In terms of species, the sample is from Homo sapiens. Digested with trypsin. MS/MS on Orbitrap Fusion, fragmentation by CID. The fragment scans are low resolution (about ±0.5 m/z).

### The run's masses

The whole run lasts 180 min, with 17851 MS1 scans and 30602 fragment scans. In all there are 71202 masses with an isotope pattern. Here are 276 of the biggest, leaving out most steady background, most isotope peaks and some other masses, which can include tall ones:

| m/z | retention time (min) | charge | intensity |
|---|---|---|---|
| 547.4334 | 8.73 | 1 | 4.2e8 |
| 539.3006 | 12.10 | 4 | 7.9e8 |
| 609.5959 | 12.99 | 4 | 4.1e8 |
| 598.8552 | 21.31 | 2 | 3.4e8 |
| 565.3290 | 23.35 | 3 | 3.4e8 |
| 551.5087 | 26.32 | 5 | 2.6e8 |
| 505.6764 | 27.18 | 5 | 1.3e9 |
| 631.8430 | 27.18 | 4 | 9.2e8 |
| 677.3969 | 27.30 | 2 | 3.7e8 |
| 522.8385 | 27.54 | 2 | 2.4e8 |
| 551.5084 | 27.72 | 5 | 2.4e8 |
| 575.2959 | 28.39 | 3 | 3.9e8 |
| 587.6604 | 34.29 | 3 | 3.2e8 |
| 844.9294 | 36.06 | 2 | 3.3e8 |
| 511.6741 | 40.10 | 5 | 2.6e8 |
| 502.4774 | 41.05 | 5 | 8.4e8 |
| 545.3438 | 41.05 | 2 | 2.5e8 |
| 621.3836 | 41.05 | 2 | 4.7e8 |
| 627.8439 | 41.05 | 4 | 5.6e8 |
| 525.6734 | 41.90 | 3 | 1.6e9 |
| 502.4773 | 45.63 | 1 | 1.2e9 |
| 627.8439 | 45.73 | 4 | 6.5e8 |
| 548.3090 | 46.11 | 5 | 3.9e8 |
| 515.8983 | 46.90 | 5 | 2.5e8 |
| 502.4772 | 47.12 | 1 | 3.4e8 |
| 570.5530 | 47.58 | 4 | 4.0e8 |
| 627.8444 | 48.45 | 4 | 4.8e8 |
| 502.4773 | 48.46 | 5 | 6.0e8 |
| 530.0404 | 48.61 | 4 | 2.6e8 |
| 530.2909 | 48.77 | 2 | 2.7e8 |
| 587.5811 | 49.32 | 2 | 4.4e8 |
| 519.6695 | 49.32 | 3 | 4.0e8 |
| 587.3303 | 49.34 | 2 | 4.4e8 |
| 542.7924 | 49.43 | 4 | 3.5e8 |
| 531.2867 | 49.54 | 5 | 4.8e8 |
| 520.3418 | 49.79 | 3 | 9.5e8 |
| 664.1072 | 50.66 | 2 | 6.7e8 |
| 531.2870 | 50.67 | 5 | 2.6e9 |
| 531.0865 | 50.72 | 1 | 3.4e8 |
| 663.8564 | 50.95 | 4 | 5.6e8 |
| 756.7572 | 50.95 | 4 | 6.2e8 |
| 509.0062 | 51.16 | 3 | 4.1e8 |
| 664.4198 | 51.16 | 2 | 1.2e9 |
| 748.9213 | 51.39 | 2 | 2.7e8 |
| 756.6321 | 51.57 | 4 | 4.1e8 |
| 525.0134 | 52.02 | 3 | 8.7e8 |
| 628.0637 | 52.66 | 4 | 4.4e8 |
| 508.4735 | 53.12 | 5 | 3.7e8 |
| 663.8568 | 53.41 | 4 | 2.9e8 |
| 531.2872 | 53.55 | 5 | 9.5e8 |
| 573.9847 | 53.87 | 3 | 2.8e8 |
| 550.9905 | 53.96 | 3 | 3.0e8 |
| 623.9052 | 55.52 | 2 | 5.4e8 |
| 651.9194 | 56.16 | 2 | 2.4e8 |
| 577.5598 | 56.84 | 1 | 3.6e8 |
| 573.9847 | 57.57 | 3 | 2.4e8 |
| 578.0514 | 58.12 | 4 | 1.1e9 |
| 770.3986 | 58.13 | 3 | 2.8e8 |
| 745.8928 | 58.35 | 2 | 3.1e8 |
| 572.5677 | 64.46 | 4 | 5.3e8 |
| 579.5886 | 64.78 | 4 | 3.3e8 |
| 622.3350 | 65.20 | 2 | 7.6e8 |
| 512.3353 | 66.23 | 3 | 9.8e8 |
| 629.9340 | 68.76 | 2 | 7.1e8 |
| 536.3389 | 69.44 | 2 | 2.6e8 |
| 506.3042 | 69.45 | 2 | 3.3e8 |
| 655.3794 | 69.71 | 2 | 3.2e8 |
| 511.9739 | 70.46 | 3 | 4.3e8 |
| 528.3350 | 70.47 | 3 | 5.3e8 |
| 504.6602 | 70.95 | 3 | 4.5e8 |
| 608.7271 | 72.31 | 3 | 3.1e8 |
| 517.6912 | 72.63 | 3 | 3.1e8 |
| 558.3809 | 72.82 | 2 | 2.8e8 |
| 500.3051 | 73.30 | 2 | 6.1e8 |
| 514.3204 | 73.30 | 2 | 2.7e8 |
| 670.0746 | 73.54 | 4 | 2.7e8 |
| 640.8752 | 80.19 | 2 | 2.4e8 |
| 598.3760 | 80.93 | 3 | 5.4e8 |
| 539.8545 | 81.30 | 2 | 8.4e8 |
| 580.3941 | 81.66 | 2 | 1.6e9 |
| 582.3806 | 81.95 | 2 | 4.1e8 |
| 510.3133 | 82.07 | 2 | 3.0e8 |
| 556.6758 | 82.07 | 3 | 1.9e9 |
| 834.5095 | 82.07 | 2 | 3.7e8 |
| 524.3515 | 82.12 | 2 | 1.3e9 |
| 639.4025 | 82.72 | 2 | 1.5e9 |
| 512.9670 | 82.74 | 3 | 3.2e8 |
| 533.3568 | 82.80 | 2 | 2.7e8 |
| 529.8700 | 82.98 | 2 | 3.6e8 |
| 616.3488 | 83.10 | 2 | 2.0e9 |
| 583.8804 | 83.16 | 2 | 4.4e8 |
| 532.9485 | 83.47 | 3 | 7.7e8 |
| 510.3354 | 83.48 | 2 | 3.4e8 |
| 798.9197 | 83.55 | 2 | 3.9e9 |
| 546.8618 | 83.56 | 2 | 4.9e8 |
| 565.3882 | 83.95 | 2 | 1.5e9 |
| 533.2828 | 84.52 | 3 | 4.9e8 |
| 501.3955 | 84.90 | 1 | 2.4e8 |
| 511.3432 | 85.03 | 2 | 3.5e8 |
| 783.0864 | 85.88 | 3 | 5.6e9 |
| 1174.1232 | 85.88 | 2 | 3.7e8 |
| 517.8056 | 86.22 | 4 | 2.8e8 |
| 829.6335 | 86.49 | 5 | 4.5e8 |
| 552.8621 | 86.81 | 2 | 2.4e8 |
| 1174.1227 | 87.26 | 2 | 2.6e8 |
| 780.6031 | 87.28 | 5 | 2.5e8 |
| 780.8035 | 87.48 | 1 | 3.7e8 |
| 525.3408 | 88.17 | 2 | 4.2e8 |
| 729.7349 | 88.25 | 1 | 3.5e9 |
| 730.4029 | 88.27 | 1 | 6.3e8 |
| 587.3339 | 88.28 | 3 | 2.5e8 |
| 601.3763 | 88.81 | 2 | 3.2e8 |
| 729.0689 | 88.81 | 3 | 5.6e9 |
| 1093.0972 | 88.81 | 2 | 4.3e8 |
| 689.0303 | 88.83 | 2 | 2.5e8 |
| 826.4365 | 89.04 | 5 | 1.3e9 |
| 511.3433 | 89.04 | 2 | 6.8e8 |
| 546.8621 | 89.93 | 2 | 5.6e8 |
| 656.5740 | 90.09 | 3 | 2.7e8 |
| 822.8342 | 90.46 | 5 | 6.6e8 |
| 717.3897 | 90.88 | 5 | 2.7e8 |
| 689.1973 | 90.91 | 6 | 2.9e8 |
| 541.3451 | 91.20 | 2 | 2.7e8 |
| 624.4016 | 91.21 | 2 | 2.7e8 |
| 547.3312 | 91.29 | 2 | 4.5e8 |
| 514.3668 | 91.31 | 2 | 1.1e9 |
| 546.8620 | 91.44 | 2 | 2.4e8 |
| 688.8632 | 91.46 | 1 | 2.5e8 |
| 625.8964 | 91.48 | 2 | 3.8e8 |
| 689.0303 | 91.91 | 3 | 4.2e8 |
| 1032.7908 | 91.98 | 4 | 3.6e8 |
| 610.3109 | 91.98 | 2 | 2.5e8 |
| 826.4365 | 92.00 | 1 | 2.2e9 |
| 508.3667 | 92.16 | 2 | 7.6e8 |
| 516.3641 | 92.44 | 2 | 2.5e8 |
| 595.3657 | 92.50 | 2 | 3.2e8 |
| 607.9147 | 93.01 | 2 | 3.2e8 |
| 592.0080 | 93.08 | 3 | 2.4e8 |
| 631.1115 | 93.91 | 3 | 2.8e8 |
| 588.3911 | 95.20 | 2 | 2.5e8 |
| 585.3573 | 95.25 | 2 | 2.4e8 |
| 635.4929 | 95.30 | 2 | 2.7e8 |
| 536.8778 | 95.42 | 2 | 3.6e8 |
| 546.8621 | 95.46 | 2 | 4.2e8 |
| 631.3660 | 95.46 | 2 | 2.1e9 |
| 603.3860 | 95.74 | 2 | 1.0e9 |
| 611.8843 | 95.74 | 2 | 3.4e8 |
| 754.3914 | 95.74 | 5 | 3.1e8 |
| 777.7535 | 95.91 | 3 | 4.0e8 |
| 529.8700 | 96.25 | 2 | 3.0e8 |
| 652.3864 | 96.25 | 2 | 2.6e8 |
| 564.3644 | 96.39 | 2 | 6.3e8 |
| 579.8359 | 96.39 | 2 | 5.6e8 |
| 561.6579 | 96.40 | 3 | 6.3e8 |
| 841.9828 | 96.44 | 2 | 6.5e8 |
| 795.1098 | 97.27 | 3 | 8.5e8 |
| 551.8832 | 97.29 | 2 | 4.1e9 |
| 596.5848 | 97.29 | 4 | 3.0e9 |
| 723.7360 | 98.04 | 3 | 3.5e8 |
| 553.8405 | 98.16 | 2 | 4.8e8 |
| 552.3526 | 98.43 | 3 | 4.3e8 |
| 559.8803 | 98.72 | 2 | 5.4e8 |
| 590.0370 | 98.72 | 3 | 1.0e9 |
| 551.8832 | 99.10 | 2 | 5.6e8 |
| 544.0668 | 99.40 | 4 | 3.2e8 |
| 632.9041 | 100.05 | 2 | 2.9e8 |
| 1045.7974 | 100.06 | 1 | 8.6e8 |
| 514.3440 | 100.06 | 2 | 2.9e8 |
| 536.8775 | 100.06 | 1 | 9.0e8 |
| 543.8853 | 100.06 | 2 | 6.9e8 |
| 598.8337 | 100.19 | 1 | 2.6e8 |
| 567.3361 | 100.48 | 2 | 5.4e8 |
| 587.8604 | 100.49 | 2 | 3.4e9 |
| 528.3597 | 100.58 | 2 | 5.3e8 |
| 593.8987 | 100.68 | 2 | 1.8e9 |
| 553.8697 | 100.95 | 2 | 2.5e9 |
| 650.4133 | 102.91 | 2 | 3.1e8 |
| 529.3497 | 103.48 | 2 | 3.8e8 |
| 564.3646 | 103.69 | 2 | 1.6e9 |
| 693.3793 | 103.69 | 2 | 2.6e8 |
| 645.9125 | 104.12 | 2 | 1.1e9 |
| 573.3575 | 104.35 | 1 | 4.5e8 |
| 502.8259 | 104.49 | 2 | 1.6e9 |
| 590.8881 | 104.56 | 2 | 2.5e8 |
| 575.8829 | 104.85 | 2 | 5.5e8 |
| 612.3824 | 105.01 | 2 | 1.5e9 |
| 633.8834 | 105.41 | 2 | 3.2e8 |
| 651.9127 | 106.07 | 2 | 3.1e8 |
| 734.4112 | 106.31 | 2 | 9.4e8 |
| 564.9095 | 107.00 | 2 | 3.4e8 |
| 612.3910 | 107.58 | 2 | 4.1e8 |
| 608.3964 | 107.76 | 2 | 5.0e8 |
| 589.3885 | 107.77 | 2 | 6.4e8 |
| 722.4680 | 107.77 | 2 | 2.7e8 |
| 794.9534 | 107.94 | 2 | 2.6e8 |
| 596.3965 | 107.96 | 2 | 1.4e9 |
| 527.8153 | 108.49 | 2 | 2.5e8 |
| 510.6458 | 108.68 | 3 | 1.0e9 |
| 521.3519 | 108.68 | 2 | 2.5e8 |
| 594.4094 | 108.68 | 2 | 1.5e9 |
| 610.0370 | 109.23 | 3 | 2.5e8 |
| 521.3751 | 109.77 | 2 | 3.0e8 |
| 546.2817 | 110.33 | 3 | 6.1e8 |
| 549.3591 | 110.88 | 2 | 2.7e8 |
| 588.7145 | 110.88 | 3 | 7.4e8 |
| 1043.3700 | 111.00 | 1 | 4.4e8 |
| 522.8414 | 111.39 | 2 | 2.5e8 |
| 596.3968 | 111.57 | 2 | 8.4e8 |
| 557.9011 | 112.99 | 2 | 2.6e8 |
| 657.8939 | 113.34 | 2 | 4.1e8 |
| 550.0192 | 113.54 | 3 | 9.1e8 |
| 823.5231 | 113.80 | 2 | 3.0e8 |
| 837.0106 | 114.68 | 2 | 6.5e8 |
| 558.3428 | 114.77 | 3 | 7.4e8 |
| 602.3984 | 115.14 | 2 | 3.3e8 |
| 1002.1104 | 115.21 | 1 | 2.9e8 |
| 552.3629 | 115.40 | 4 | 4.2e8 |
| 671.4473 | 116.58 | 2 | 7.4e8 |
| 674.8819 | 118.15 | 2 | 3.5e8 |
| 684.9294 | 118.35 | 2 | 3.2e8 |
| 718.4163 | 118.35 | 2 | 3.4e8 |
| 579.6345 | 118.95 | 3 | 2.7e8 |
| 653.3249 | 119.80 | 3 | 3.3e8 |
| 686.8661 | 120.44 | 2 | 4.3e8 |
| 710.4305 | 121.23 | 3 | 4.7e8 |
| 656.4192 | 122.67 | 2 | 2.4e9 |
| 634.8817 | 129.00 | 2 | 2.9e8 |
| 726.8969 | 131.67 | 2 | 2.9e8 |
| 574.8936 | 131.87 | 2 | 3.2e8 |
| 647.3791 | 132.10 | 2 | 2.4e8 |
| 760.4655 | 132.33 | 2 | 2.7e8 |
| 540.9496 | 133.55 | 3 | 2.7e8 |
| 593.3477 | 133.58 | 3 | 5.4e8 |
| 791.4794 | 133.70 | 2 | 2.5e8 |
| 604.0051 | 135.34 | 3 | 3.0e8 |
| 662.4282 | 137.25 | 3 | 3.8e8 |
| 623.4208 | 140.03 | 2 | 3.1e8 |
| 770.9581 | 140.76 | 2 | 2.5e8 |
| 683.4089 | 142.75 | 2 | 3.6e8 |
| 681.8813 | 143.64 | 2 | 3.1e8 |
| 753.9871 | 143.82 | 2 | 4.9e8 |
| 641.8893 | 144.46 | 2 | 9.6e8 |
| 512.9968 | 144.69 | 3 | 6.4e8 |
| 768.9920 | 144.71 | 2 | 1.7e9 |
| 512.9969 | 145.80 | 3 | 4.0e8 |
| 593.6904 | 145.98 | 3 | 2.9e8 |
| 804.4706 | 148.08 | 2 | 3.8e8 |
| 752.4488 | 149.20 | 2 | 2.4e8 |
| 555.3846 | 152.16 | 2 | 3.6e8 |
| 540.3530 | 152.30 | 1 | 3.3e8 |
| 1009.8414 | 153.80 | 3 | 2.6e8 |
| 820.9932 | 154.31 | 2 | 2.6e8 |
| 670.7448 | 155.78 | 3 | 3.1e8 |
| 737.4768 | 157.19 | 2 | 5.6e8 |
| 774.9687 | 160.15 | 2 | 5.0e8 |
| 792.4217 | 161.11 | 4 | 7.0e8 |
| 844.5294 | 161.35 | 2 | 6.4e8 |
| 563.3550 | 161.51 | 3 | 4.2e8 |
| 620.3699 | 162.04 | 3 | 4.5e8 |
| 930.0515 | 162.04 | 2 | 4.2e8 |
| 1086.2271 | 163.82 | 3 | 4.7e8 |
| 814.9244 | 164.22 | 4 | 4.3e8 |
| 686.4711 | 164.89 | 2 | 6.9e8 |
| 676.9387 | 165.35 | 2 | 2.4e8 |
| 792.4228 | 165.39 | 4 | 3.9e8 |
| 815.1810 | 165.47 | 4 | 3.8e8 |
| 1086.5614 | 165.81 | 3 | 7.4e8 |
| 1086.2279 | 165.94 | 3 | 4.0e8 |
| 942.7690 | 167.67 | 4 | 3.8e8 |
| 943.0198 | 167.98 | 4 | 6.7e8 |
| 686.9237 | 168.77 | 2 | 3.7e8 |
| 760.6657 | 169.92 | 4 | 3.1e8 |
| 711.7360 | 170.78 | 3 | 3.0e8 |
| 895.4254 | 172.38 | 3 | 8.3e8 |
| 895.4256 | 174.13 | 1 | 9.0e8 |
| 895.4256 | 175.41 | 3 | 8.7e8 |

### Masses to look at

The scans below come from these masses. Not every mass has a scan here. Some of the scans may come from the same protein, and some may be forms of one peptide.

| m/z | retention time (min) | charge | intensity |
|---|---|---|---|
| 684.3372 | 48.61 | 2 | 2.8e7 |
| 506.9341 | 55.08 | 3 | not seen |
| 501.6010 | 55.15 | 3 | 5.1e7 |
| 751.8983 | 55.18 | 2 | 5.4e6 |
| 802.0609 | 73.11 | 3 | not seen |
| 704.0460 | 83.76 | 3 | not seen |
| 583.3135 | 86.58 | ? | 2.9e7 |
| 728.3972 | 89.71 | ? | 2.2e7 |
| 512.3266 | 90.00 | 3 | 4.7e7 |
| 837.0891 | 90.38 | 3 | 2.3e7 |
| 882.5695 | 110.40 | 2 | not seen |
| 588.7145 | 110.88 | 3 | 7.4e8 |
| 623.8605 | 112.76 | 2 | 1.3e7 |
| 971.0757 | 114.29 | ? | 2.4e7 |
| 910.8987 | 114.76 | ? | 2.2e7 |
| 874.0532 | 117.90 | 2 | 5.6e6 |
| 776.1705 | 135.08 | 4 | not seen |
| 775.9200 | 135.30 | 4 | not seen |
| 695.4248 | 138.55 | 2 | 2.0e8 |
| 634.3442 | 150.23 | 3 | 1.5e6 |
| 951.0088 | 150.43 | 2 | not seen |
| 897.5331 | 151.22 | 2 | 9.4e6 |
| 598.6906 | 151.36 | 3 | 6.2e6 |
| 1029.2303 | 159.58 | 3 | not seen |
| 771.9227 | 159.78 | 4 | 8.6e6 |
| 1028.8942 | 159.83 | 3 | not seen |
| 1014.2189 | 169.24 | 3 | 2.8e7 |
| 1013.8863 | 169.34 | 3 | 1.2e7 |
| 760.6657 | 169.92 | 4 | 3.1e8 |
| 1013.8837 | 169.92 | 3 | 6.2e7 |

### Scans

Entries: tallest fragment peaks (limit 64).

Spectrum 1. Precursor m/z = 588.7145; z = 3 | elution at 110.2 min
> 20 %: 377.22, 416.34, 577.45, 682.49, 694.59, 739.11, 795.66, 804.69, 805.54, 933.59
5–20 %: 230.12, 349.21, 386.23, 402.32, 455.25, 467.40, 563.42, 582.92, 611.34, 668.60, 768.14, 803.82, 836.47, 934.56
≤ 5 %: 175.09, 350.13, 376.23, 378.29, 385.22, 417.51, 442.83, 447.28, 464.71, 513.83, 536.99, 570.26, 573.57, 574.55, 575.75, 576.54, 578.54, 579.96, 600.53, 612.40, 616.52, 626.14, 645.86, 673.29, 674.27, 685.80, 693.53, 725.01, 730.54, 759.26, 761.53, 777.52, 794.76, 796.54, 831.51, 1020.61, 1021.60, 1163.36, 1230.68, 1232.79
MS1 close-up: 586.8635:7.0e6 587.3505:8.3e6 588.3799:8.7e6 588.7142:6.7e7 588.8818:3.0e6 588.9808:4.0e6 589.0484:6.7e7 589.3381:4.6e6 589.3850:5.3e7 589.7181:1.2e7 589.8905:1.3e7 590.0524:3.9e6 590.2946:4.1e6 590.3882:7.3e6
Assignments: 175.09 y1+ +R, 611.34 y5+, 836.47 y7+ +PQ, 933.59 y8+ +P, 467.40 y8++, 645.86 y9++ +K(tmt), 694.59 y10++ +P, 377.22 b1+ +(tmt)-F, 831.51 b3+ +PK(tmt), 416.34 b3++, 464.71 b4++ +P, 577.45 b6++ +PQ, 682.49 b8++ +PI, 739.11 b9++ +I, 795.66 b10++ +L, 1232.79 b7-H2O+, 349.21 a1+, 582.92 parent-H2O+++, 378.29 b1+ isotope, 612.40 y5+ isotope, 934.56 y8+ isotope
Proposed sequence: (tmt)-FPK(tmt)PPQPIILR
Confidence: 0.99

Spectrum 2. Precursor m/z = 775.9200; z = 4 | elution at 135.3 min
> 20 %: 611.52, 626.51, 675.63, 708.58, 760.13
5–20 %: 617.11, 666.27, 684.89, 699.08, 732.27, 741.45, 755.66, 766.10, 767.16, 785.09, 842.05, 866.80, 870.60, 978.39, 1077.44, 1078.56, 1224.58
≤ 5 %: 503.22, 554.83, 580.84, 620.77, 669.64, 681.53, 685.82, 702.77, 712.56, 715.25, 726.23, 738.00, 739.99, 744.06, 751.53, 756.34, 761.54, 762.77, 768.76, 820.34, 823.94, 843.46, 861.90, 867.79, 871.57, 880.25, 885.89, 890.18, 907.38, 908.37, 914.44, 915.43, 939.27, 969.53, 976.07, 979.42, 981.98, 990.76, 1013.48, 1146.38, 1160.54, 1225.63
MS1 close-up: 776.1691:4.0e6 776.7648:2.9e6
Assignments: 503.22 y5+, 907.38 y8+ +QM(ox)E, 978.39 y9+ +A, 1077.44 y10+ +V, 755.66 y21+++, 611.52 b10++, 870.60 b15++, 626.51 b16+++ +H, 675.63 b17+++ +F, 708.58 b18+++ +V, 732.27 b19+++ +A, 979.42 y9+ isotope, 1078.56 y10+ isotope
Proposed sequence: (tmt)-LRPGSPSLALFLSNGHFVAQM(ox)EGLGTR
Confidence: 0.99

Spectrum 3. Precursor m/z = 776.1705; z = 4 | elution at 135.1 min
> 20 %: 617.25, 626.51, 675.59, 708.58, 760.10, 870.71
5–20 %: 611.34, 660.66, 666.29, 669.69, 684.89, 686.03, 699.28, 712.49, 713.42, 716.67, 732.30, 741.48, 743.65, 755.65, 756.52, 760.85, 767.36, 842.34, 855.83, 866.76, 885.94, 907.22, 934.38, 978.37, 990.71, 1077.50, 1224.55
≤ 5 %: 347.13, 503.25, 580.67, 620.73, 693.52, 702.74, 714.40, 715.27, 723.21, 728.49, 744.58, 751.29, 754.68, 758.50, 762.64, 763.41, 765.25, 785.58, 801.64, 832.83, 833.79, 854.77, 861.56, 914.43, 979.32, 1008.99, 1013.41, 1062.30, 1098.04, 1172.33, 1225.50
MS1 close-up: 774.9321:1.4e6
Relative to scan 2, this peptide measures about 1.00 Da heavier. Shared peaks include that scan's b10++, b15++, b16+++, b17+++, y5+, y9+, y10+ and y21+++.
Assignments: 503.25 y5+, 978.37 y9+, 1077.50 y10+ +V, 1224.55 y11+ +F, 767.36 y14++ +N(deam)GH, 755.65 y21+++, 611.34 b10++, 870.71 b15++, 626.51 b16+++ +H, 675.59 b17+++ +F, 1098.04 b19++ +VA, 979.32 y9+ isotope, 1225.50 y11+ isotope
Proposed sequence: (tmt)-LRPGSPSLALFLSN(deam)GHFVAQM(ox)EGLGTR
Confidence: 0.50
Alternative assignments: (tmt)-LRPGSPSLALFLSNGHFVAQM(ox)EGLGTR picked at isotope +1 [0.40]

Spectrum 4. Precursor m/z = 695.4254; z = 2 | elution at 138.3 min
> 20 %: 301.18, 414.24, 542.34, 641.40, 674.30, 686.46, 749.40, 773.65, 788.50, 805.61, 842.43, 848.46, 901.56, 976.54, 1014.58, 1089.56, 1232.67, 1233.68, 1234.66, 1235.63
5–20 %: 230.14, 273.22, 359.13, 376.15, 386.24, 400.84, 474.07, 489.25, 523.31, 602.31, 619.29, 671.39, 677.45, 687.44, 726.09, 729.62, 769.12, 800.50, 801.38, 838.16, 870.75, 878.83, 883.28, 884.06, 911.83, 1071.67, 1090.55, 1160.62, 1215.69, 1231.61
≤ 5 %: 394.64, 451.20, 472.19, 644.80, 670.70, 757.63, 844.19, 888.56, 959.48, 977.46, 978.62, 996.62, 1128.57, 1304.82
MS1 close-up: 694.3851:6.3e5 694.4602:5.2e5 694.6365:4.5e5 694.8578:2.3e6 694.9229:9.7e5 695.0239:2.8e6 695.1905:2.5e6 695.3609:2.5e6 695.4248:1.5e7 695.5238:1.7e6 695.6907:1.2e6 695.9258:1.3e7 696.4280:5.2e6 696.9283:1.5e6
Assignments: 376.15 y4+, 489.25 y5+ +L, 602.31 y6+ +L, 749.40 y7+ +F, 848.46 y8+ +V, 976.54 y9+ +Q, 1089.56 y10+ +I, 301.18 b1+ +(tmt)-A, 414.24 b2+ +I, 542.34 b3+ +Q, 641.40 b4+ +V, 788.50 b5+ +F, 901.56 b6+ +L, 1014.58 b7+ +L, 1071.67 b8+ +G, 1128.57 b9+ +G, 1215.69 b10+ +S, 359.13 y4-NH3+, 472.19 y5-NH3+, 959.48 y9-NH3+, 996.62 b7-H2O+, 273.22 a1+, 386.24 a2+, 686.46 parent-H2O++, 977.46 y9+ isotope, 1090.55 y10+ isotope
Proposed sequence: (tmt)-AIQVFLLGGSR
Confidence: 0.99

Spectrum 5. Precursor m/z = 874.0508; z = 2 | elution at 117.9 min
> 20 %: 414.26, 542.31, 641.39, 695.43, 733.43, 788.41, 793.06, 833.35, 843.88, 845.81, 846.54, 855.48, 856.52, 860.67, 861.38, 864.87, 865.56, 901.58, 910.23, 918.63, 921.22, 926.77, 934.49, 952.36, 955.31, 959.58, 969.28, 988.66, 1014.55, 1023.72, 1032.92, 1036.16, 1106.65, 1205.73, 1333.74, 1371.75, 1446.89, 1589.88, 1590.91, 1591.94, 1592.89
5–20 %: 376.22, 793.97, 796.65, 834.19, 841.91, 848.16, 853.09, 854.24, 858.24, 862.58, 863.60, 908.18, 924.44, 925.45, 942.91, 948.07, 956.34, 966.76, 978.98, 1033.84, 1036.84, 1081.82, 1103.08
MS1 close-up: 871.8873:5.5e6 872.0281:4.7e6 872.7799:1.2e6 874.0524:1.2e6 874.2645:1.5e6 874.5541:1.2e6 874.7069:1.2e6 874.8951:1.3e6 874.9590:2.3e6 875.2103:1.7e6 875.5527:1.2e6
Against scan 4, the neutral mass is about 357.25 Da heavier. Recurring here: that scan's b2+, b3+, b4+, b5+, b6+ and b7+. Moved by the same mass: scan 4's y4+ to 733.43 (y5+ here), y5+ to 846.54 (y6+ here), y6+ to 959.58 (y7+ here), y7+ to 1106.65 (y8+ here), y8+ to 1205.73 (y9+ here).
Assignments: 376.22 y1+ +K(tmt), 733.43 y5+, 846.54 y6+ +L, 959.58 y7+ +L, 1106.65 y8+ +F, 1205.73 y9+ +V, 1333.74 y10+ +Q, 1446.89 y11+ +I, 414.26 b2+ +(tmt)-AI, 542.31 b3+ +Q, 641.39 b4+ +V, 788.41 b5+ +F, 901.58 b6+ +L, 1014.55 b7+ +L, 1371.75 b11+, 864.87 parent-H2O++
Proposed sequence: (tmt)-AIQVFLLGGSRK(tmt)
Confidence: 0.99

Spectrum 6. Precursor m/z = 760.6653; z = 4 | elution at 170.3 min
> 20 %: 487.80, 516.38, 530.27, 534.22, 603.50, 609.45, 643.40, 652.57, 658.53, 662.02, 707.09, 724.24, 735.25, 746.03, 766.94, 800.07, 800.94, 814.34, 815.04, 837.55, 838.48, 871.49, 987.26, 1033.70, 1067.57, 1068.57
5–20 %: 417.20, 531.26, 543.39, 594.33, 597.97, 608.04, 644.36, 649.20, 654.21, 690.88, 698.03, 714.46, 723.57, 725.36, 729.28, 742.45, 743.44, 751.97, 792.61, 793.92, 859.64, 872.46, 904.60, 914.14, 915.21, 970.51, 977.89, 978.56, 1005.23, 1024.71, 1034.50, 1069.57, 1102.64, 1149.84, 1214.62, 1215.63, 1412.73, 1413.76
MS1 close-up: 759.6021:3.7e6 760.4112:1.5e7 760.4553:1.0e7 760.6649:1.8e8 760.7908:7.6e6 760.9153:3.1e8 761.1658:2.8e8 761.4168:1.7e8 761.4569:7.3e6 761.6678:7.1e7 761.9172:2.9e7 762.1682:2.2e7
Assignments: 417.20 y4+, 530.27 y5+ +I, 643.40 y6+ +L, 742.45 y7+ +V, 871.49 y8+ +E, 970.51 y9+ +V, 1067.57 y10+ +P, 1214.62 y11+ +F, 608.04 y11++, 658.53 y12++ +T, 1412.73 y13+ +P, 707.09 y13++, 859.64 y16++ +PAH, 1005.23 y18++ +YQ, 1033.70 y19++ +G, 735.25 y20+++ +H, 487.80 b6++, 516.38 b7++ +G, 597.97 b8++ +Y, 662.02 b9++ +Q, 746.03 b11++ +PA, 814.34 b12++ +H, 543.39 b12+++, 609.45 b14+++ +PT, 987.26 b15++ +F, 690.88 b16+++ +P, 800.07 b19+++ +VEV, 698.03 y13-H2O++, 1024.71 y19-H2O++, 904.60 b14-H2O++, 977.89 b15-H2O++, 837.55 b5+ or b20+++, 1149.84 b18++ or y21-H2O++, 531.26 y5+ isotope, 644.36 y6+ isotope, 743.44 y7+ isotope, 872.46 y8+ isotope, 1068.57 y10+ isotope, 1215.63 y11+ isotope, 1413.76 y13+ isotope
Proposed sequence: (tmt)-YAFLLHGYQPAHPTFPVEVLINAGR
Confidence: 0.99

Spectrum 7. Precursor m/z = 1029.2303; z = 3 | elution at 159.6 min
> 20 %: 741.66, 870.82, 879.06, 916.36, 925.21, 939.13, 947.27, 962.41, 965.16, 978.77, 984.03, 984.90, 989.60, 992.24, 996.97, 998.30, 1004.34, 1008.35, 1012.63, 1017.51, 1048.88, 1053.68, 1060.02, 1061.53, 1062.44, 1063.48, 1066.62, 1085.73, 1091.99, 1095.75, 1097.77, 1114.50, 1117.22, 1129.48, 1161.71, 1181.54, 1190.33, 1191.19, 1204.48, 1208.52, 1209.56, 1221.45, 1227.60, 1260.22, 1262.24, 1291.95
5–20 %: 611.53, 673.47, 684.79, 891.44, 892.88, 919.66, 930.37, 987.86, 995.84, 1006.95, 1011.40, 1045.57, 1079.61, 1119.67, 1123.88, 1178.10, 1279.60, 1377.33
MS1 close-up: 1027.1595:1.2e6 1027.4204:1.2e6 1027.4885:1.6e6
Assignments: 891.44 y8+, 962.41 y9+ +A, 1061.53 y10+ +V, 1208.52 y11+ +F, 673.47 y12++ +H, 611.53 b10++, 684.79 b11++ +F, 741.66 b12++ +L, 870.82 b15++ +SNG, 939.13 b16++ +H, 1012.63 b17++ +F, 1097.77 b19++ +VA, 1161.71 b20++ +Q, 1227.60 b21++ +M, 1291.95 b22++ +E, 1062.44 y10+ isotope, 1209.56 y11+ isotope
Proposed sequence: (tmt)-LRPGSPSLALFLSNGHFVAQMEGLGTR picked at isotope +1
Confidence: 0.80
Alternative assignments: (tmt)-LRPGSPSLALFLSN(deam)GHFVAQMEGLGTR [0.10]

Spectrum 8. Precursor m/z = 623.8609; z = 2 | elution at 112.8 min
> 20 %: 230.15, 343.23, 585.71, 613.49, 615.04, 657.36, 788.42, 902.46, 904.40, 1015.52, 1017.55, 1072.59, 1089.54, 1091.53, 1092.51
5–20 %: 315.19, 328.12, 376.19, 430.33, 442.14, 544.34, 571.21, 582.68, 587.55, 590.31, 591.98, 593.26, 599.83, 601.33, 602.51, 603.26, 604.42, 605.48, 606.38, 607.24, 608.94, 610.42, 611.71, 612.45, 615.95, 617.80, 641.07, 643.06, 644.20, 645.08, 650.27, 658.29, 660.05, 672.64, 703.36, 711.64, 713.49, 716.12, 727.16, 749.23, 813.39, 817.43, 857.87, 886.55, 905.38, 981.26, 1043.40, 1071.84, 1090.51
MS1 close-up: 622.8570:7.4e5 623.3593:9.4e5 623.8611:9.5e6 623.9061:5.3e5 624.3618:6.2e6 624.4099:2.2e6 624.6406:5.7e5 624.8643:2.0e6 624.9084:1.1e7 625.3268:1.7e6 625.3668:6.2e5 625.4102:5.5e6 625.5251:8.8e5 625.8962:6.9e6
Assignments: 230.15 y4++, 590.31 y5+ +M, 703.36 y6+ +L, 817.43 y7+ +N, 904.40 y8+ +S, 343.23 b1+ +(tmt)-L, 430.33 b2+ +S, 544.34 b3+ +N, 657.36 b4+ +L, 788.42 b5+ +M, 902.46 b6+ +N, 1015.52 b7+ +L, 1072.59 b8+ +G, 328.12 y3-NH3+, 442.14 y4-NH3+, 886.55 y8-H2O+, 315.19 a1+, 615.04 parent-H2O++, 658.29 b4+ isotope, 905.38 y8+ isotope
Proposed sequence: (tmt)-LSNLMNLGR
Confidence: 0.99

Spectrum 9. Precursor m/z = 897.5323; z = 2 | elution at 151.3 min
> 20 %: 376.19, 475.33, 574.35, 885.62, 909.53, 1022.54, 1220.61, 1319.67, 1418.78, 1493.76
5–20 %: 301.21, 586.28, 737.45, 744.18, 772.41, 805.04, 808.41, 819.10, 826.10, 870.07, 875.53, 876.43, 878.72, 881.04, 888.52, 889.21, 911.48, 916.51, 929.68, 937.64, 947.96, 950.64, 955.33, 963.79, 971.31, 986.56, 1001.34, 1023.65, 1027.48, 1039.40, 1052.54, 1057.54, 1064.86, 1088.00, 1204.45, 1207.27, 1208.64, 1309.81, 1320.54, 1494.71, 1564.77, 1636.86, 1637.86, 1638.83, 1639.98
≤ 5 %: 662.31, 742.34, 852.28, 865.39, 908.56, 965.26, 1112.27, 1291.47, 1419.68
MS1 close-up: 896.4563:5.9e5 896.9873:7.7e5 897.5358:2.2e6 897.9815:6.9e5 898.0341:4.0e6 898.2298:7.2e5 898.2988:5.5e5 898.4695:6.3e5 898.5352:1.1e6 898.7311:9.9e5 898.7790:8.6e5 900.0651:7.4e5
Assignments: 376.19 y1+ +K(tmt), 475.33 y2+ +V, 574.35 y3+ +V, 737.45 y4+ +Y, 808.41 y5+ +A, 909.53 y6+ +T, 1022.54 y7+ +L, 1208.64 y8+ +W, 1309.81 y9+ +T, 1493.76 y11+ +PS, 301.21 b1+ +(tmt)-A, 586.28 b4+ +PST, 772.41 b5+ +W, 986.56 b7+ +LT, 1057.54 b8+ +A, 1220.61 b9+ +Y, 1319.67 b10+ +V, 1418.78 b11+ +V, 1039.40 b8-H2O+, 888.52 parent-H2O++, 1023.65 y7+ isotope, 1320.54 b10+ isotope, 1419.68 b11+ isotope, 1494.71 y11+ isotope
Proposed sequence: (tmt)-APSTWLTAYVVK(tmt)
Confidence: 0.99

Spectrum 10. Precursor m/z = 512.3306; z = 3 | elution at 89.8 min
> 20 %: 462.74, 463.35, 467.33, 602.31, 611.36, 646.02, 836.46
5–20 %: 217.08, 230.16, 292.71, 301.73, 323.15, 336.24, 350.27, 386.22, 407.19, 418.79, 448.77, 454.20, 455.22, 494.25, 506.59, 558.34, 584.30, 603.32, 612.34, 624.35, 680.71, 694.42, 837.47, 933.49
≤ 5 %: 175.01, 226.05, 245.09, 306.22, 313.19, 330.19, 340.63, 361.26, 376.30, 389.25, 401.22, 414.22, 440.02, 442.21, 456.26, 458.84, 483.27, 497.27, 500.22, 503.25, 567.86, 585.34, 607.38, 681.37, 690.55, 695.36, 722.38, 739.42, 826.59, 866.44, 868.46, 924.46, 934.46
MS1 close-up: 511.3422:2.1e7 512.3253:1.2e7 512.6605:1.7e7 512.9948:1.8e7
Compared with scan 1, the neutral mass is about 229.15 Da lighter. The peaks in common include that scan's y1+, y5+, y7+, y8+, y8++, y9++ and y10++. Moved by the same mass, divided by the ion's charge: scan 1's b3+ to 602.31, b3++ to 301.73, b6++ to 462.74, b8++ to 567.86, b9++ to 624.35.
Assignments: 175.01 y1+ +R, 401.22 y3+ +IL, 611.36 y5+ +PI, 306.22 y5++, 739.42 y6+ +Q, 836.46 y7+ +P, 418.79 y7++, 933.49 y8+ +P, 467.33 y8++, 646.02 y9++ +K(tmt), 694.42 y10++ +P, 245.09 b2+ +FP, 602.31 b3+ +K(tmt), 301.73 b3++, 924.46 b6+ +PPQ, 462.74 b6++, 567.86 b8++ +PI, 624.35 b9++ +I, 584.30 b3-H2O+, 217.08 a2+, 506.59 parent-H2O+++, 603.32 b3+ isotope, 612.34 y5+ isotope, 837.47 y7+ isotope, 934.46 y8+ isotope
Proposed sequence: FPK(tmt)PPQPIILR
Confidence: 0.99

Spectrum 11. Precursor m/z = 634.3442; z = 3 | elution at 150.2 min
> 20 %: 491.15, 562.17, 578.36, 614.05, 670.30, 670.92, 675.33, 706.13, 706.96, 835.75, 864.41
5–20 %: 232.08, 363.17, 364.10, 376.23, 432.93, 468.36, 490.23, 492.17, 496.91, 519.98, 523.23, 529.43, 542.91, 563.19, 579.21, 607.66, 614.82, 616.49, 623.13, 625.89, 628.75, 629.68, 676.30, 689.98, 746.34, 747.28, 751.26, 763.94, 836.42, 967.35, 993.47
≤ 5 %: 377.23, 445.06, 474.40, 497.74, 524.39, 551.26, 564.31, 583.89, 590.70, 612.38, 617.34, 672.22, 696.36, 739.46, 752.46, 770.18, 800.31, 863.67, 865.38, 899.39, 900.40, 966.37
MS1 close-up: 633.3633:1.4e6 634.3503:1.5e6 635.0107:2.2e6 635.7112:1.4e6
Assignments: 232.08 y2+ +GR, 363.17 y3+ +M, 491.15 y4+ +Q, 562.17 y5+ +A, 675.33 y6+ +L, 746.34 y7+ +A, 966.37 y9+ +GY, 751.26 b5+, 376.23 b5++, 864.41 b6+ +I, 432.93 b6++, 468.36 b7++ +A, 496.91 b8++ +G, 578.36 b9++ +Y, 614.05 b10++ +A, 670.30 b11++ +L, 706.13 b12++ +A, 835.75 b14++ +QM, 836.42 a6+, 364.10 y3+ isotope, 492.17 y4+ isotope, 563.19 y5+ isotope, 676.30 y6+ isotope, 865.38 b6+ isotope
Proposed sequence: (tmt)-SYTVAIAGYALAQMGR
Confidence: 0.99

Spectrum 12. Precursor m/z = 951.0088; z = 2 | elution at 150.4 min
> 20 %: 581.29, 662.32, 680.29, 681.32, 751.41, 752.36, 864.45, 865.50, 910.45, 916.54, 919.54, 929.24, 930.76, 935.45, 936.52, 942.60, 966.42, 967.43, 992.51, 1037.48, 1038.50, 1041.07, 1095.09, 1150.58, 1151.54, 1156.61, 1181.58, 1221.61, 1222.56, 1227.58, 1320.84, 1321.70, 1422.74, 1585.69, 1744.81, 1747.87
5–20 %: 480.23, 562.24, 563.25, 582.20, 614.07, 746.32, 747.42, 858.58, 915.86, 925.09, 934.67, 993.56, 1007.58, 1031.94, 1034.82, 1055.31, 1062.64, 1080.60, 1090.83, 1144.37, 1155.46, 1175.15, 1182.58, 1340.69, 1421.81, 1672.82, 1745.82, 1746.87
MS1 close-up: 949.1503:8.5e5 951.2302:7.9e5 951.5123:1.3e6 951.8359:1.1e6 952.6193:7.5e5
Same neutral mass as scan 11, in a different charge state and at about the same time. Shared peaks include that scan's b5+, b6+, y5+, y7+ and y9+.
Assignments: 562.24 y5+, 746.32 y7+ +AL, 966.42 y9+ +GY, 1037.48 y10+ +A, 1150.58 y11+ +I, 1221.61 y12+ +A, 1421.81 y14+ +TV, 480.23 b2+ +(tmt)-SY, 581.29 b3+ +T, 680.29 b4+ +V, 751.41 b5+ +A, 864.45 b6+ +I, 935.45 b7+ +A, 992.51 b8+ +G, 1155.46 b9+ +Y, 662.32 b4-H2O+, 1321.70 b11-H2O+, 582.20 b3+ isotope, 681.32 b4+ isotope, 752.36 b5+ isotope, 993.56 b8+ isotope
Proposed sequence: (tmt)-SYTVAIAGYALAQMGR
Confidence: 0.99

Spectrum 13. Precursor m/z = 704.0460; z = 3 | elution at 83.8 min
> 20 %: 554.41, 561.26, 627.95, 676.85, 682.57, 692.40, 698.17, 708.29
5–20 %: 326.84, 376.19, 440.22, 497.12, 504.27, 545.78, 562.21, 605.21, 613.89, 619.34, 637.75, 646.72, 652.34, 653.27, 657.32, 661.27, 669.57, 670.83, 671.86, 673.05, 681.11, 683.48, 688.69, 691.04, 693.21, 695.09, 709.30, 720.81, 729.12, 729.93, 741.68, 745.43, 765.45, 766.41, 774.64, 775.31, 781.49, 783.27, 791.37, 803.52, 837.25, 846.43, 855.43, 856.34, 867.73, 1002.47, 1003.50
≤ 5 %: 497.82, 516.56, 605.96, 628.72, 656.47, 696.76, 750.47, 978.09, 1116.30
Assignments: 376.19 y1+ +K(tmt), 504.27 y2+ +Q, 561.26 y3+ +G, 708.29 y4+ +F, 855.43 y5+ +M(ox), 1002.47 y6+ +F, 652.34 b4+, 765.45 b5+ +L, 440.22 b6++ +N, 497.12 b7++ +N, 554.41 b8++ +N, 627.95 b9++ +F, 775.31 b11++ +M(ox)F, 803.52 b12++ +G, 867.73 b13++ +Q, 692.40 b10-H2O++, 562.21 y3+ isotope, 709.30 y4+ isotope, 856.34 y5+ isotope
Proposed sequence: (tmt)-AITHLNNNFM(ox)FGQK(tmt) picked at isotope +1
Confidence: 0.65
Alternative assignments: (tmt)-AITHLNN(deam)NFM(ox)FGQK(tmt) [0.10]

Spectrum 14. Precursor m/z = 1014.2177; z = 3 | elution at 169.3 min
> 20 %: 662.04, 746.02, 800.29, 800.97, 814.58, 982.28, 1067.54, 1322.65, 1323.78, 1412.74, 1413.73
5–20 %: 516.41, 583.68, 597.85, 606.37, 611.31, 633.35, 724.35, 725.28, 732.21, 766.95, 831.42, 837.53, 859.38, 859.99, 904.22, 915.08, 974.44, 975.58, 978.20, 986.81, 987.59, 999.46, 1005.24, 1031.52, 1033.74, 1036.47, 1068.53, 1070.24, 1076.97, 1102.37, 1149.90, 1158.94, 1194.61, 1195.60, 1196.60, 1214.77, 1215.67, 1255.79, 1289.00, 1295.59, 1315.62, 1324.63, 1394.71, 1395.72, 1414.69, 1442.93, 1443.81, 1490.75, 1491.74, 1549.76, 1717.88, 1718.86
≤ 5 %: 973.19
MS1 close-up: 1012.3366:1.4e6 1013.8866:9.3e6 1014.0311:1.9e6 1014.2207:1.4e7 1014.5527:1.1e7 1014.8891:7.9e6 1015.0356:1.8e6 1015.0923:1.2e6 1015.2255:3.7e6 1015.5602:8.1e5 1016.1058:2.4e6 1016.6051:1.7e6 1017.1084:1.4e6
Assignments: 1067.54 y10+, 1214.77 y11+ +F, 1412.74 y13+ +PT, 1549.76 y14+ +H, 1717.88 y16+ +PA, 859.38 y16++, 1005.24 y18++ +YQ, 1033.74 y19++ +G, 1102.37 y20++ +H, 1289.00 y23++ +FLL, 611.31 b3+ +(tmt)-YAF, 724.35 b4+ +L, 837.53 b5+ +L, 974.44 b6+ +H, 1031.52 b7+ +G, 516.41 b7++, 1194.61 b8+ +Y, 597.85 b8++, 1322.65 b9+ +Q, 662.04 b9++, 1490.75 b11+ +PA, 746.02 b11++, 814.58 b12++ +H, 1255.79 b20++, 1196.60 y11-H2O+, 1394.71 y13-H2O+, 978.20 b15-H2O++, 1149.90 b18++ or y21-H2O++, 725.28 b4+ isotope, 975.58 b6+ isotope, 1068.53 y10+ isotope, 1195.60 b8+ isotope, 1323.78 b9+ isotope, 1413.73 y13+ isotope, 1491.74 b11+ isotope, 1718.86 y16+ isotope
Proposed sequence: (tmt)-YAFLLHGYQPAHPTFPVEVLINAGR picked at isotope +1
Confidence: 0.85

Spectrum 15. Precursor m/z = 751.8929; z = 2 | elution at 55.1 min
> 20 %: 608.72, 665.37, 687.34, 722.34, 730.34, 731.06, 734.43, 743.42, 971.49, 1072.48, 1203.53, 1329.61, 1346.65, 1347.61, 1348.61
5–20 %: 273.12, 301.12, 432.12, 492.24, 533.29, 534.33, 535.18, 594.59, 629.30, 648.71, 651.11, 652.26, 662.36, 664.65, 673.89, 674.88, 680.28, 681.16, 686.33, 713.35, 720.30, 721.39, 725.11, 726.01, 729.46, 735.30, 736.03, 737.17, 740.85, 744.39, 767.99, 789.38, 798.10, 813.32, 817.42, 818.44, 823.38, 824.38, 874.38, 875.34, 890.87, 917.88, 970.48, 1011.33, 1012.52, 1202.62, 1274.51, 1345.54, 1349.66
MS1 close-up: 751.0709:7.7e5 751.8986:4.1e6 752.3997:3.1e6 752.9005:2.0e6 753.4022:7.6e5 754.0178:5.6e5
Assignments: 492.24 y4+, 629.30 y5+ +H, 686.33 y6+ +G, 823.38 y7+ +H, 970.48 y8+ +F, 1202.62 y10+ +MT, 301.12 b1+ +(tmt)-A, 432.12 b2+ +M, 533.29 b3+ +T, 680.28 b4+ +F, 817.42 b5+ +H, 874.38 b6+ +G, 1011.33 b7+ +H, 662.36 b4-H2O+, 273.12 a1+
Proposed sequence: (tmt)-AMTFHGHGFLR
Confidence: 0.90

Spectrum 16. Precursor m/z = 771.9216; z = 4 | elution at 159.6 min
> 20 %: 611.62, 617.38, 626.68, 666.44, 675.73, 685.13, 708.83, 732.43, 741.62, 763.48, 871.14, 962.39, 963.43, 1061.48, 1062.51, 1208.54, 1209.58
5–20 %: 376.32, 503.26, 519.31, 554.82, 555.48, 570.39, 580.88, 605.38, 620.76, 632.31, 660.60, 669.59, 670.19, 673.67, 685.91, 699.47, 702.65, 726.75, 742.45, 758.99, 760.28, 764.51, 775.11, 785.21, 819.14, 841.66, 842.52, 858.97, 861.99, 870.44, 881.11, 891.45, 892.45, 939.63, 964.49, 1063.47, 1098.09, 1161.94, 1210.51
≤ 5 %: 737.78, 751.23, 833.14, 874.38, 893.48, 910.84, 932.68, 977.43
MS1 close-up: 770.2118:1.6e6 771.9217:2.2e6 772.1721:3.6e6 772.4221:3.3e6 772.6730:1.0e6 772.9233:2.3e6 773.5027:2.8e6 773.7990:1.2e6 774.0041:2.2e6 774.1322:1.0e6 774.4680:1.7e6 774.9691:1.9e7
Against scan 2, the neutral mass is about 15.99 Da lighter. The peaks in common include scan 2's b10++, b15++, b16+++, b17+++ and y5+. Moved by the same mass: that scan's y8+ to 891.45, y9+ to 962.39, y10+ to 1061.48.
Assignments: 503.26 y5+, 632.31 y6+ +E, 763.48 y7+ +M, 891.45 y8+ +Q, 962.39 y9+ +A, 1061.48 y10+ +V, 1208.54 y11+ +F, 758.99 y14++ +NGH, 858.97 y16++ +LS, 932.68 y17++ +F, 519.31 b8++, 554.82 b9++ +A, 611.62 b10++ +L, 685.13 b11++ +F, 741.62 b12++ +L, 785.21 b13++ +S, 870.44 b15++ +NG, 626.68 b16+++ +H, 675.73 b17+++ +F, 1062.51 b18++ +V, 1098.09 b19++ +A, 1161.94 b20++ +Q, 874.38 y8-NH3+, 833.14 b14-H2O++, 732.43 b19+++ or b12-H2O++, 764.51 y7+ isotope, 892.45 y8+ isotope, 963.43 y9+ isotope
Proposed sequence: (tmt)-LRPGSPSLALFLSNGHFVAQMEGLGTR
Confidence: 0.99

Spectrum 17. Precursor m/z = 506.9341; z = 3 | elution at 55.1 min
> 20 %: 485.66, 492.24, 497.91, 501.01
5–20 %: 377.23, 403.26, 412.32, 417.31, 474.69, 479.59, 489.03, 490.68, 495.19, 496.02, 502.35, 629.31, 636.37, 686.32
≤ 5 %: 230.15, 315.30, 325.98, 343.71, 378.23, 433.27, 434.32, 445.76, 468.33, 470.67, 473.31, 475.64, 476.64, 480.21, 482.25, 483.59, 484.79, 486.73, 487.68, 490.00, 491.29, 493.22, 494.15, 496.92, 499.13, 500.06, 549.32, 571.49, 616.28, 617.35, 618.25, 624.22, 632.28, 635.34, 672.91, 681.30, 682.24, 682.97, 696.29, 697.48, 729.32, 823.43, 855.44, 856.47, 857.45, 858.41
Against scan 15, the neutral mass is about 16.01 Da heavier. Shared peaks include scan 15's y4+, y5+, y6+ and y7+. Moved by the same mass: that scan's b3+ to 549.32, b4+ to 696.29.
Assignments: 492.24 y4+, 629.31 y5+ +H, 686.32 y6+ +G, 823.43 y7+ +H, 485.66 y8++ +F, 549.32 b3+ +(tmt)-AM(ox)T, 696.29 b4+ +F, 501.01 parent-H2O+++, 493.22 y4+ isotope, 697.48 b4+ isotope
Proposed sequence: (tmt)-AM(ox)TFHGHGFLR
Confidence: 0.99

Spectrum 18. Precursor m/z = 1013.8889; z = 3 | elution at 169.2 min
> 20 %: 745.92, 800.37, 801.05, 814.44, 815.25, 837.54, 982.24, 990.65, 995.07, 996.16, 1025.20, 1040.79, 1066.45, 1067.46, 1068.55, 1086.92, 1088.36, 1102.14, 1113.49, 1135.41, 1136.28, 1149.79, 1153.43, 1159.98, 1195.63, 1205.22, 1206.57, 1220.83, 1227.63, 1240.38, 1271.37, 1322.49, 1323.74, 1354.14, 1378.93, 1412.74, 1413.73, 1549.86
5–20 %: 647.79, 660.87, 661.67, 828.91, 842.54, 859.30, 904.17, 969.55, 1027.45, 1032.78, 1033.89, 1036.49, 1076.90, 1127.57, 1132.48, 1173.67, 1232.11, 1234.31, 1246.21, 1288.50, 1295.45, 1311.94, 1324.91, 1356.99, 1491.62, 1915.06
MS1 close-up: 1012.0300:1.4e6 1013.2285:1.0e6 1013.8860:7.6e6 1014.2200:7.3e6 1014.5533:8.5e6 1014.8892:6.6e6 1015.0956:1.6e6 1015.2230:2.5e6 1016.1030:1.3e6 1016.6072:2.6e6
The same neutral mass as scan 6, at another charge. Recurring here: scan 6's b11++, b12++, y10+, y13+ and y19++.
Assignments: 1067.46 y10+, 1412.74 y13+ +PTF, 1549.86 y14+ +H, 1033.89 y19++, 1102.14 y20++ +H, 1288.50 y23++ +FLL, 837.54 b5+, 745.92 b11++, 814.44 b12++ +H, 1149.79 b18++ or y21-H2O++, 1068.55 y10+ isotope, 1413.73 y13+ isotope
Proposed sequence: (tmt)-YAFLLHGYQPAHPTFPVEVLINAGR
Confidence: 0.90

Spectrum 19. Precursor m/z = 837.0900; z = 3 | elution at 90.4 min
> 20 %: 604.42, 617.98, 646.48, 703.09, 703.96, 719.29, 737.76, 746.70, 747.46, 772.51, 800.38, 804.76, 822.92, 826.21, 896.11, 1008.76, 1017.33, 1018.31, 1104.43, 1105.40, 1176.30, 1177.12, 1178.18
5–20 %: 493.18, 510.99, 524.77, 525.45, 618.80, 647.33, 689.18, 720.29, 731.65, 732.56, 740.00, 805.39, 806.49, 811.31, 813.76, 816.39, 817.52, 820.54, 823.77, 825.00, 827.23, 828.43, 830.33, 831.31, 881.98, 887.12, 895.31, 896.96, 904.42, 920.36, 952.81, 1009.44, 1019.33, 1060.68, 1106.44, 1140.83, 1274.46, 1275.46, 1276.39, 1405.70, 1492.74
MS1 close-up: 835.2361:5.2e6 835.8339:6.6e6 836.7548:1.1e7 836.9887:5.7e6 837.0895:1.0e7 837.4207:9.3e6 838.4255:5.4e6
Assignments: 493.18 y4+, 719.29 y6+ +PE, 920.36 y8+ +SN, 1017.33 y9+ +P, 1104.43 y10+ +S, 1274.46 y12+ +GL, 804.76 y14++ +FW, 524.77 b5++, 617.98 b6++ +W, 646.48 b7++ +G, 703.09 b8++ +L, 746.70 b9++ +S, 895.31 b12++ +PSN, 1008.76 b14++ +PE, 816.39 a3+ or y7-NH3+, 1105.40 y10+ isotope, 1275.46 y12+ isotope
Proposed sequence: (tmt)-C(cam)K(tmt)PGFWGLSPSNPEGC(cam)TR picked at isotope +1
Confidence: 0.60
Alternative assignments: (tmt)-C(cam)K(tmt)PGFWGLSPSN(deam)PEGC(cam)TR [0.20]

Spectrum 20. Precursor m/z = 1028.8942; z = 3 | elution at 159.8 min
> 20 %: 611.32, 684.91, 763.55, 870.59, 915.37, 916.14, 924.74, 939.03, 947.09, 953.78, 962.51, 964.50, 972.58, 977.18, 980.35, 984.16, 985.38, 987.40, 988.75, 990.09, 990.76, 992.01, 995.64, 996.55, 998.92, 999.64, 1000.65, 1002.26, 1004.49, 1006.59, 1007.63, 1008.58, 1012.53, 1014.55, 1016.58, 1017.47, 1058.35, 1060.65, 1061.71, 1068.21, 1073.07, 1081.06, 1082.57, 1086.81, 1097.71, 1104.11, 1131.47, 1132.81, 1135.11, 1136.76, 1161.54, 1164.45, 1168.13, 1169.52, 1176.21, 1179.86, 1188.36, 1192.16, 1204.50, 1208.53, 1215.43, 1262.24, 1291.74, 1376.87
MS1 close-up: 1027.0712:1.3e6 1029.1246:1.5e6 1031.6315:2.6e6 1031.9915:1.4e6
Same neutral mass as scan 16, in a different charge state and at about the same time. Recurring here: scan 16's b10++, b15++, b19++, y7+, y9+, y10+ and y11+.
Assignments: 763.55 y7+, 962.51 y9+ +AQ, 1061.71 y10+ +V, 1208.53 y11+ +F, 1081.06 y20++, 924.74 b7+, 611.32 b10++ +LAL, 870.59 b15++, 939.03 b16++ +H, 1012.53 b17++ +F, 1097.71 b19++ +VA, 1291.74 b22++ +QME, 1376.87 b24++ +GL
Proposed sequence: (tmt)-LRPGSPSLALFLSNGHFVAQMEGLGTR
Confidence: 0.90

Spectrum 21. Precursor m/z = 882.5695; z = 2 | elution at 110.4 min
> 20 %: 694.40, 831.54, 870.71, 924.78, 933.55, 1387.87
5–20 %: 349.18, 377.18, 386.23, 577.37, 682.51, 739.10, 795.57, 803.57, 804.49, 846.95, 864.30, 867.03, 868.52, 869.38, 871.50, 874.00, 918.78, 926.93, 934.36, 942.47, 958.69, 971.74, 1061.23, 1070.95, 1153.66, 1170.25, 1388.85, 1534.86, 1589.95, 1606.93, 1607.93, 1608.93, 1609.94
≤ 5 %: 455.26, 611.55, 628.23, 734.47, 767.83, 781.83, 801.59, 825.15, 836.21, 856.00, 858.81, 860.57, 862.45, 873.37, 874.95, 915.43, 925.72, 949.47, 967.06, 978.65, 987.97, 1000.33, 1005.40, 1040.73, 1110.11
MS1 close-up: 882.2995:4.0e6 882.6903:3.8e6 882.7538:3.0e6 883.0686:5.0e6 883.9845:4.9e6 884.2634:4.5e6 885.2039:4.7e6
Same neutral mass as scan 1, in a different charge state and at about the same time. The peaks in common include that scan's b1+, b3+, b9++, b10++, y8+ and y10++.
Assignments: 933.55 y8+, 1387.87 y10+ +PK(tmt), 694.40 y10++, 377.18 b1+ +(tmt)-F, 831.54 b3+ +PK(tmt), 1153.66 b6+ +PPQ, 739.10 b9++ +PII, 1589.95 b10+ +L, 795.57 b10++, 349.18 a1+, 803.57 a3+, 934.36 y8+ isotope, 1388.85 y10+ isotope
Proposed sequence: (tmt)-FPK(tmt)PPQPIILR
Confidence: 0.99

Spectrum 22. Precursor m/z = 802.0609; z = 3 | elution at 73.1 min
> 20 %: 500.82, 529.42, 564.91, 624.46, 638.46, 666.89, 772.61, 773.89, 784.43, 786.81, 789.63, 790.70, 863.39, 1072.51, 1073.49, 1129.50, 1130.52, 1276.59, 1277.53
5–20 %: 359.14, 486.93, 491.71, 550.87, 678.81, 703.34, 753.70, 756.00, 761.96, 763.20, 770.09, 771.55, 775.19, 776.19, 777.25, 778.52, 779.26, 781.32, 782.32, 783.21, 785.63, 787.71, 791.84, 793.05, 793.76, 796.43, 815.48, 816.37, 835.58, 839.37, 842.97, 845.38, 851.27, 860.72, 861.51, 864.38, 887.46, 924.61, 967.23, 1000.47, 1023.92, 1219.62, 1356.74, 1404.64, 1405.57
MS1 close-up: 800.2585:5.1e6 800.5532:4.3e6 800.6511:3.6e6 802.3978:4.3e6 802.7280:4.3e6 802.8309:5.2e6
Assignments: 359.14 y3+ +PSR, 703.34 y6+ +AC(cam)L, 861.51 y8+ +SA, 1072.51 y10+ +PN, 1129.50 y11+ +G, 1276.59 y12+ +F, 1404.64 y14+ +GA, 771.55 y15++ +H, 863.39 b6+, 1000.47 b7+ +H, 500.82 b7++, 529.42 b8++ +G, 564.91 b9++ +A, 638.46 b10++ +F, 666.89 b11++ +G, 772.61 b13++ +PN, 816.37 b14++ +S, 851.27 b15++ +A, 967.23 b17++ +AC(cam), 1023.92 b18++ +L, 845.38 b6-H2O+, 796.43 parent-H2O+++, 864.38 b6+ isotope, 1073.49 y10+ isotope, 1130.52 y11+ isotope, 1277.53 y12+ isotope
Proposed sequence: (tmt)-VSC(cam)ISSHGAFGPNSAAC(cam)LPSR
Confidence: 0.99

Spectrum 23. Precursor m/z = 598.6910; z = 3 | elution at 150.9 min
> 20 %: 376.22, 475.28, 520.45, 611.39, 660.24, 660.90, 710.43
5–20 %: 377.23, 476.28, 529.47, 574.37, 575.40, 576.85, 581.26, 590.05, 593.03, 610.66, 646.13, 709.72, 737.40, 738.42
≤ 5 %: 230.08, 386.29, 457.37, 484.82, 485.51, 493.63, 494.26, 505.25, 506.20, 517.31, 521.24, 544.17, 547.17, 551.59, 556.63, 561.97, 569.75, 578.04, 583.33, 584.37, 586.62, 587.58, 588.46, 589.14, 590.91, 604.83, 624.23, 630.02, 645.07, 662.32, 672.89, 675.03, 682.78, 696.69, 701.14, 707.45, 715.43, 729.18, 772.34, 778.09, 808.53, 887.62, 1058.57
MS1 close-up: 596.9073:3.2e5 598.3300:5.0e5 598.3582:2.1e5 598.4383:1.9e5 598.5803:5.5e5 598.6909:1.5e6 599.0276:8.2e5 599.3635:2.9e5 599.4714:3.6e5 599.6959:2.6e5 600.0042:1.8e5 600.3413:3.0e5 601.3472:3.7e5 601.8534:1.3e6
The same neutral mass as scan 9, at another charge and at about the same time. Recurring here: scan 9's b5+, y1+, y2+, y3+, y4+ and y5+.
Assignments: 376.22 y1+ +K(tmt), 475.28 y2+ +V, 574.37 y3+ +V, 737.40 y4+ +Y, 808.53 y5+ +A, 604.83 y8++ +WLT, 772.34 b5+, 529.47 b8++ +LTA, 610.66 b9++ +Y, 660.24 b10++ +V, 709.72 b11++ +V, 484.82 b7-H2O++, 520.45 b8-H2O++, 593.03 parent-H2O+++, 377.23 y1+ isotope, 476.28 y2+ isotope, 575.40 y3+ isotope
Proposed sequence: (tmt)-APSTWLTAYVVK(tmt)
Confidence: 0.99

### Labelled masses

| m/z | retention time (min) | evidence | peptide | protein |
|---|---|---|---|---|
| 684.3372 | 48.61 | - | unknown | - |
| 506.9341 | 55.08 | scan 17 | (tmt)-AM(ox)TFHGHGFLR | LAMA5 |
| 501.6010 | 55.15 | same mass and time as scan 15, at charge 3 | (tmt)-AMTFHGHGFLR | LAMA5 |
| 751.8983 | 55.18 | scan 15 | (tmt)-AMTFHGHGFLR | LAMA5 |
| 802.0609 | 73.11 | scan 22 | (tmt)-VSC(cam)ISSHGAFGPNSAAC(cam)LPSR | LAMA5 |
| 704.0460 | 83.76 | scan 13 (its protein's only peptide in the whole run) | (tmt)-AITHLNNNFM(ox)FGQK(tmt) picked at isotope +1 (uncertain) | HNRNPL, if the peptide is right (rests on one peptide) |
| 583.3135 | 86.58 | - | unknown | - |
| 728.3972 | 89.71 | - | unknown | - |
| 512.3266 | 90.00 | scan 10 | FPK(tmt)PPQPIILR | LAMA5 |
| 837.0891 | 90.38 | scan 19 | (tmt)-C(cam)K(tmt)PGFWGLSPSNPEGC(cam)TR picked at isotope +1 (uncertain) | LAMA5, if the peptide is right |
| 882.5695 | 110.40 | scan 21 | (tmt)-FPK(tmt)PPQPIILR | LAMA5 |
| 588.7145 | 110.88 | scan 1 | (tmt)-FPK(tmt)PPQPIILR | LAMA5 |
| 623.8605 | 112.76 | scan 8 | (tmt)-LSNLMNLGR | AFAP1L2 |
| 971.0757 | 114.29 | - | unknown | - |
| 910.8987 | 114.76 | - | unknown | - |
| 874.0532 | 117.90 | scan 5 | (tmt)-AIQVFLLGGSRK(tmt) | LAMA5 |
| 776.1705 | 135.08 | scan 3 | (tmt)-LRPGSPSLALFLSN(deam)GHFVAQM(ox)EGLGTR (uncertain) | LAMA5 |
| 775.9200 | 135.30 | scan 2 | (tmt)-LRPGSPSLALFLSNGHFVAQM(ox)EGLGTR | LAMA5 |
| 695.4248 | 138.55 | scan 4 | (tmt)-AIQVFLLGGSR | LAMA5 |
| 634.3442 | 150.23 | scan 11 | (tmt)-SYTVAIAGYALAQMGR | C3 |
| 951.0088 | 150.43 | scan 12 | (tmt)-SYTVAIAGYALAQMGR | C3 |
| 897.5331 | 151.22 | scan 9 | (tmt)-APSTWLTAYVVK(tmt) | C3 |
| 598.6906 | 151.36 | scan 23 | (tmt)-APSTWLTAYVVK(tmt) | C3 |
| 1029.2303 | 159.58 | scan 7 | (tmt)-LRPGSPSLALFLSNGHFVAQMEGLGTR picked at isotope +1 (uncertain) | LAMA5 |
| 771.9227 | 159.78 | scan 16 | (tmt)-LRPGSPSLALFLSNGHFVAQMEGLGTR | LAMA5 |
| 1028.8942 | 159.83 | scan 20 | (tmt)-LRPGSPSLALFLSNGHFVAQMEGLGTR | LAMA5 |
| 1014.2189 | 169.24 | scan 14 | (tmt)-YAFLLHGYQPAHPTFPVEVLINAGR picked at isotope +1 | LAMA5 |
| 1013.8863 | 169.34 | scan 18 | (tmt)-YAFLLHGYQPAHPTFPVEVLINAGR | LAMA5 |
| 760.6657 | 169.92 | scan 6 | (tmt)-YAFLLHGYQPAHPTFPVEVLINAGR | LAMA5 |
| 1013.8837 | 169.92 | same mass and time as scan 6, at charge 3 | (tmt)-YAFLLHGYQPAHPTFPVEVLINAGR | LAMA5 |

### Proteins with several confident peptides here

- Scans 1, 2, 3, 4, 5, 6, 7, 10, 14, 15, 16, 17, 18, 20, 21 and 22: 7 peptides of Laminin subunit alpha-5 (LAMA5, O15230). These scans cover residues 1204-1235, 1299-1323, 3026-3037, 3124-3134 and 3385-3411 of its 3695 residues. Scan 19 may belong here too.
- Scans 9, 11, 12 and 23: 2 peptides of Complement C3 (C3, P01024). These scans cover residues 1073-1084 and 1186-1201 of its 1663 residues.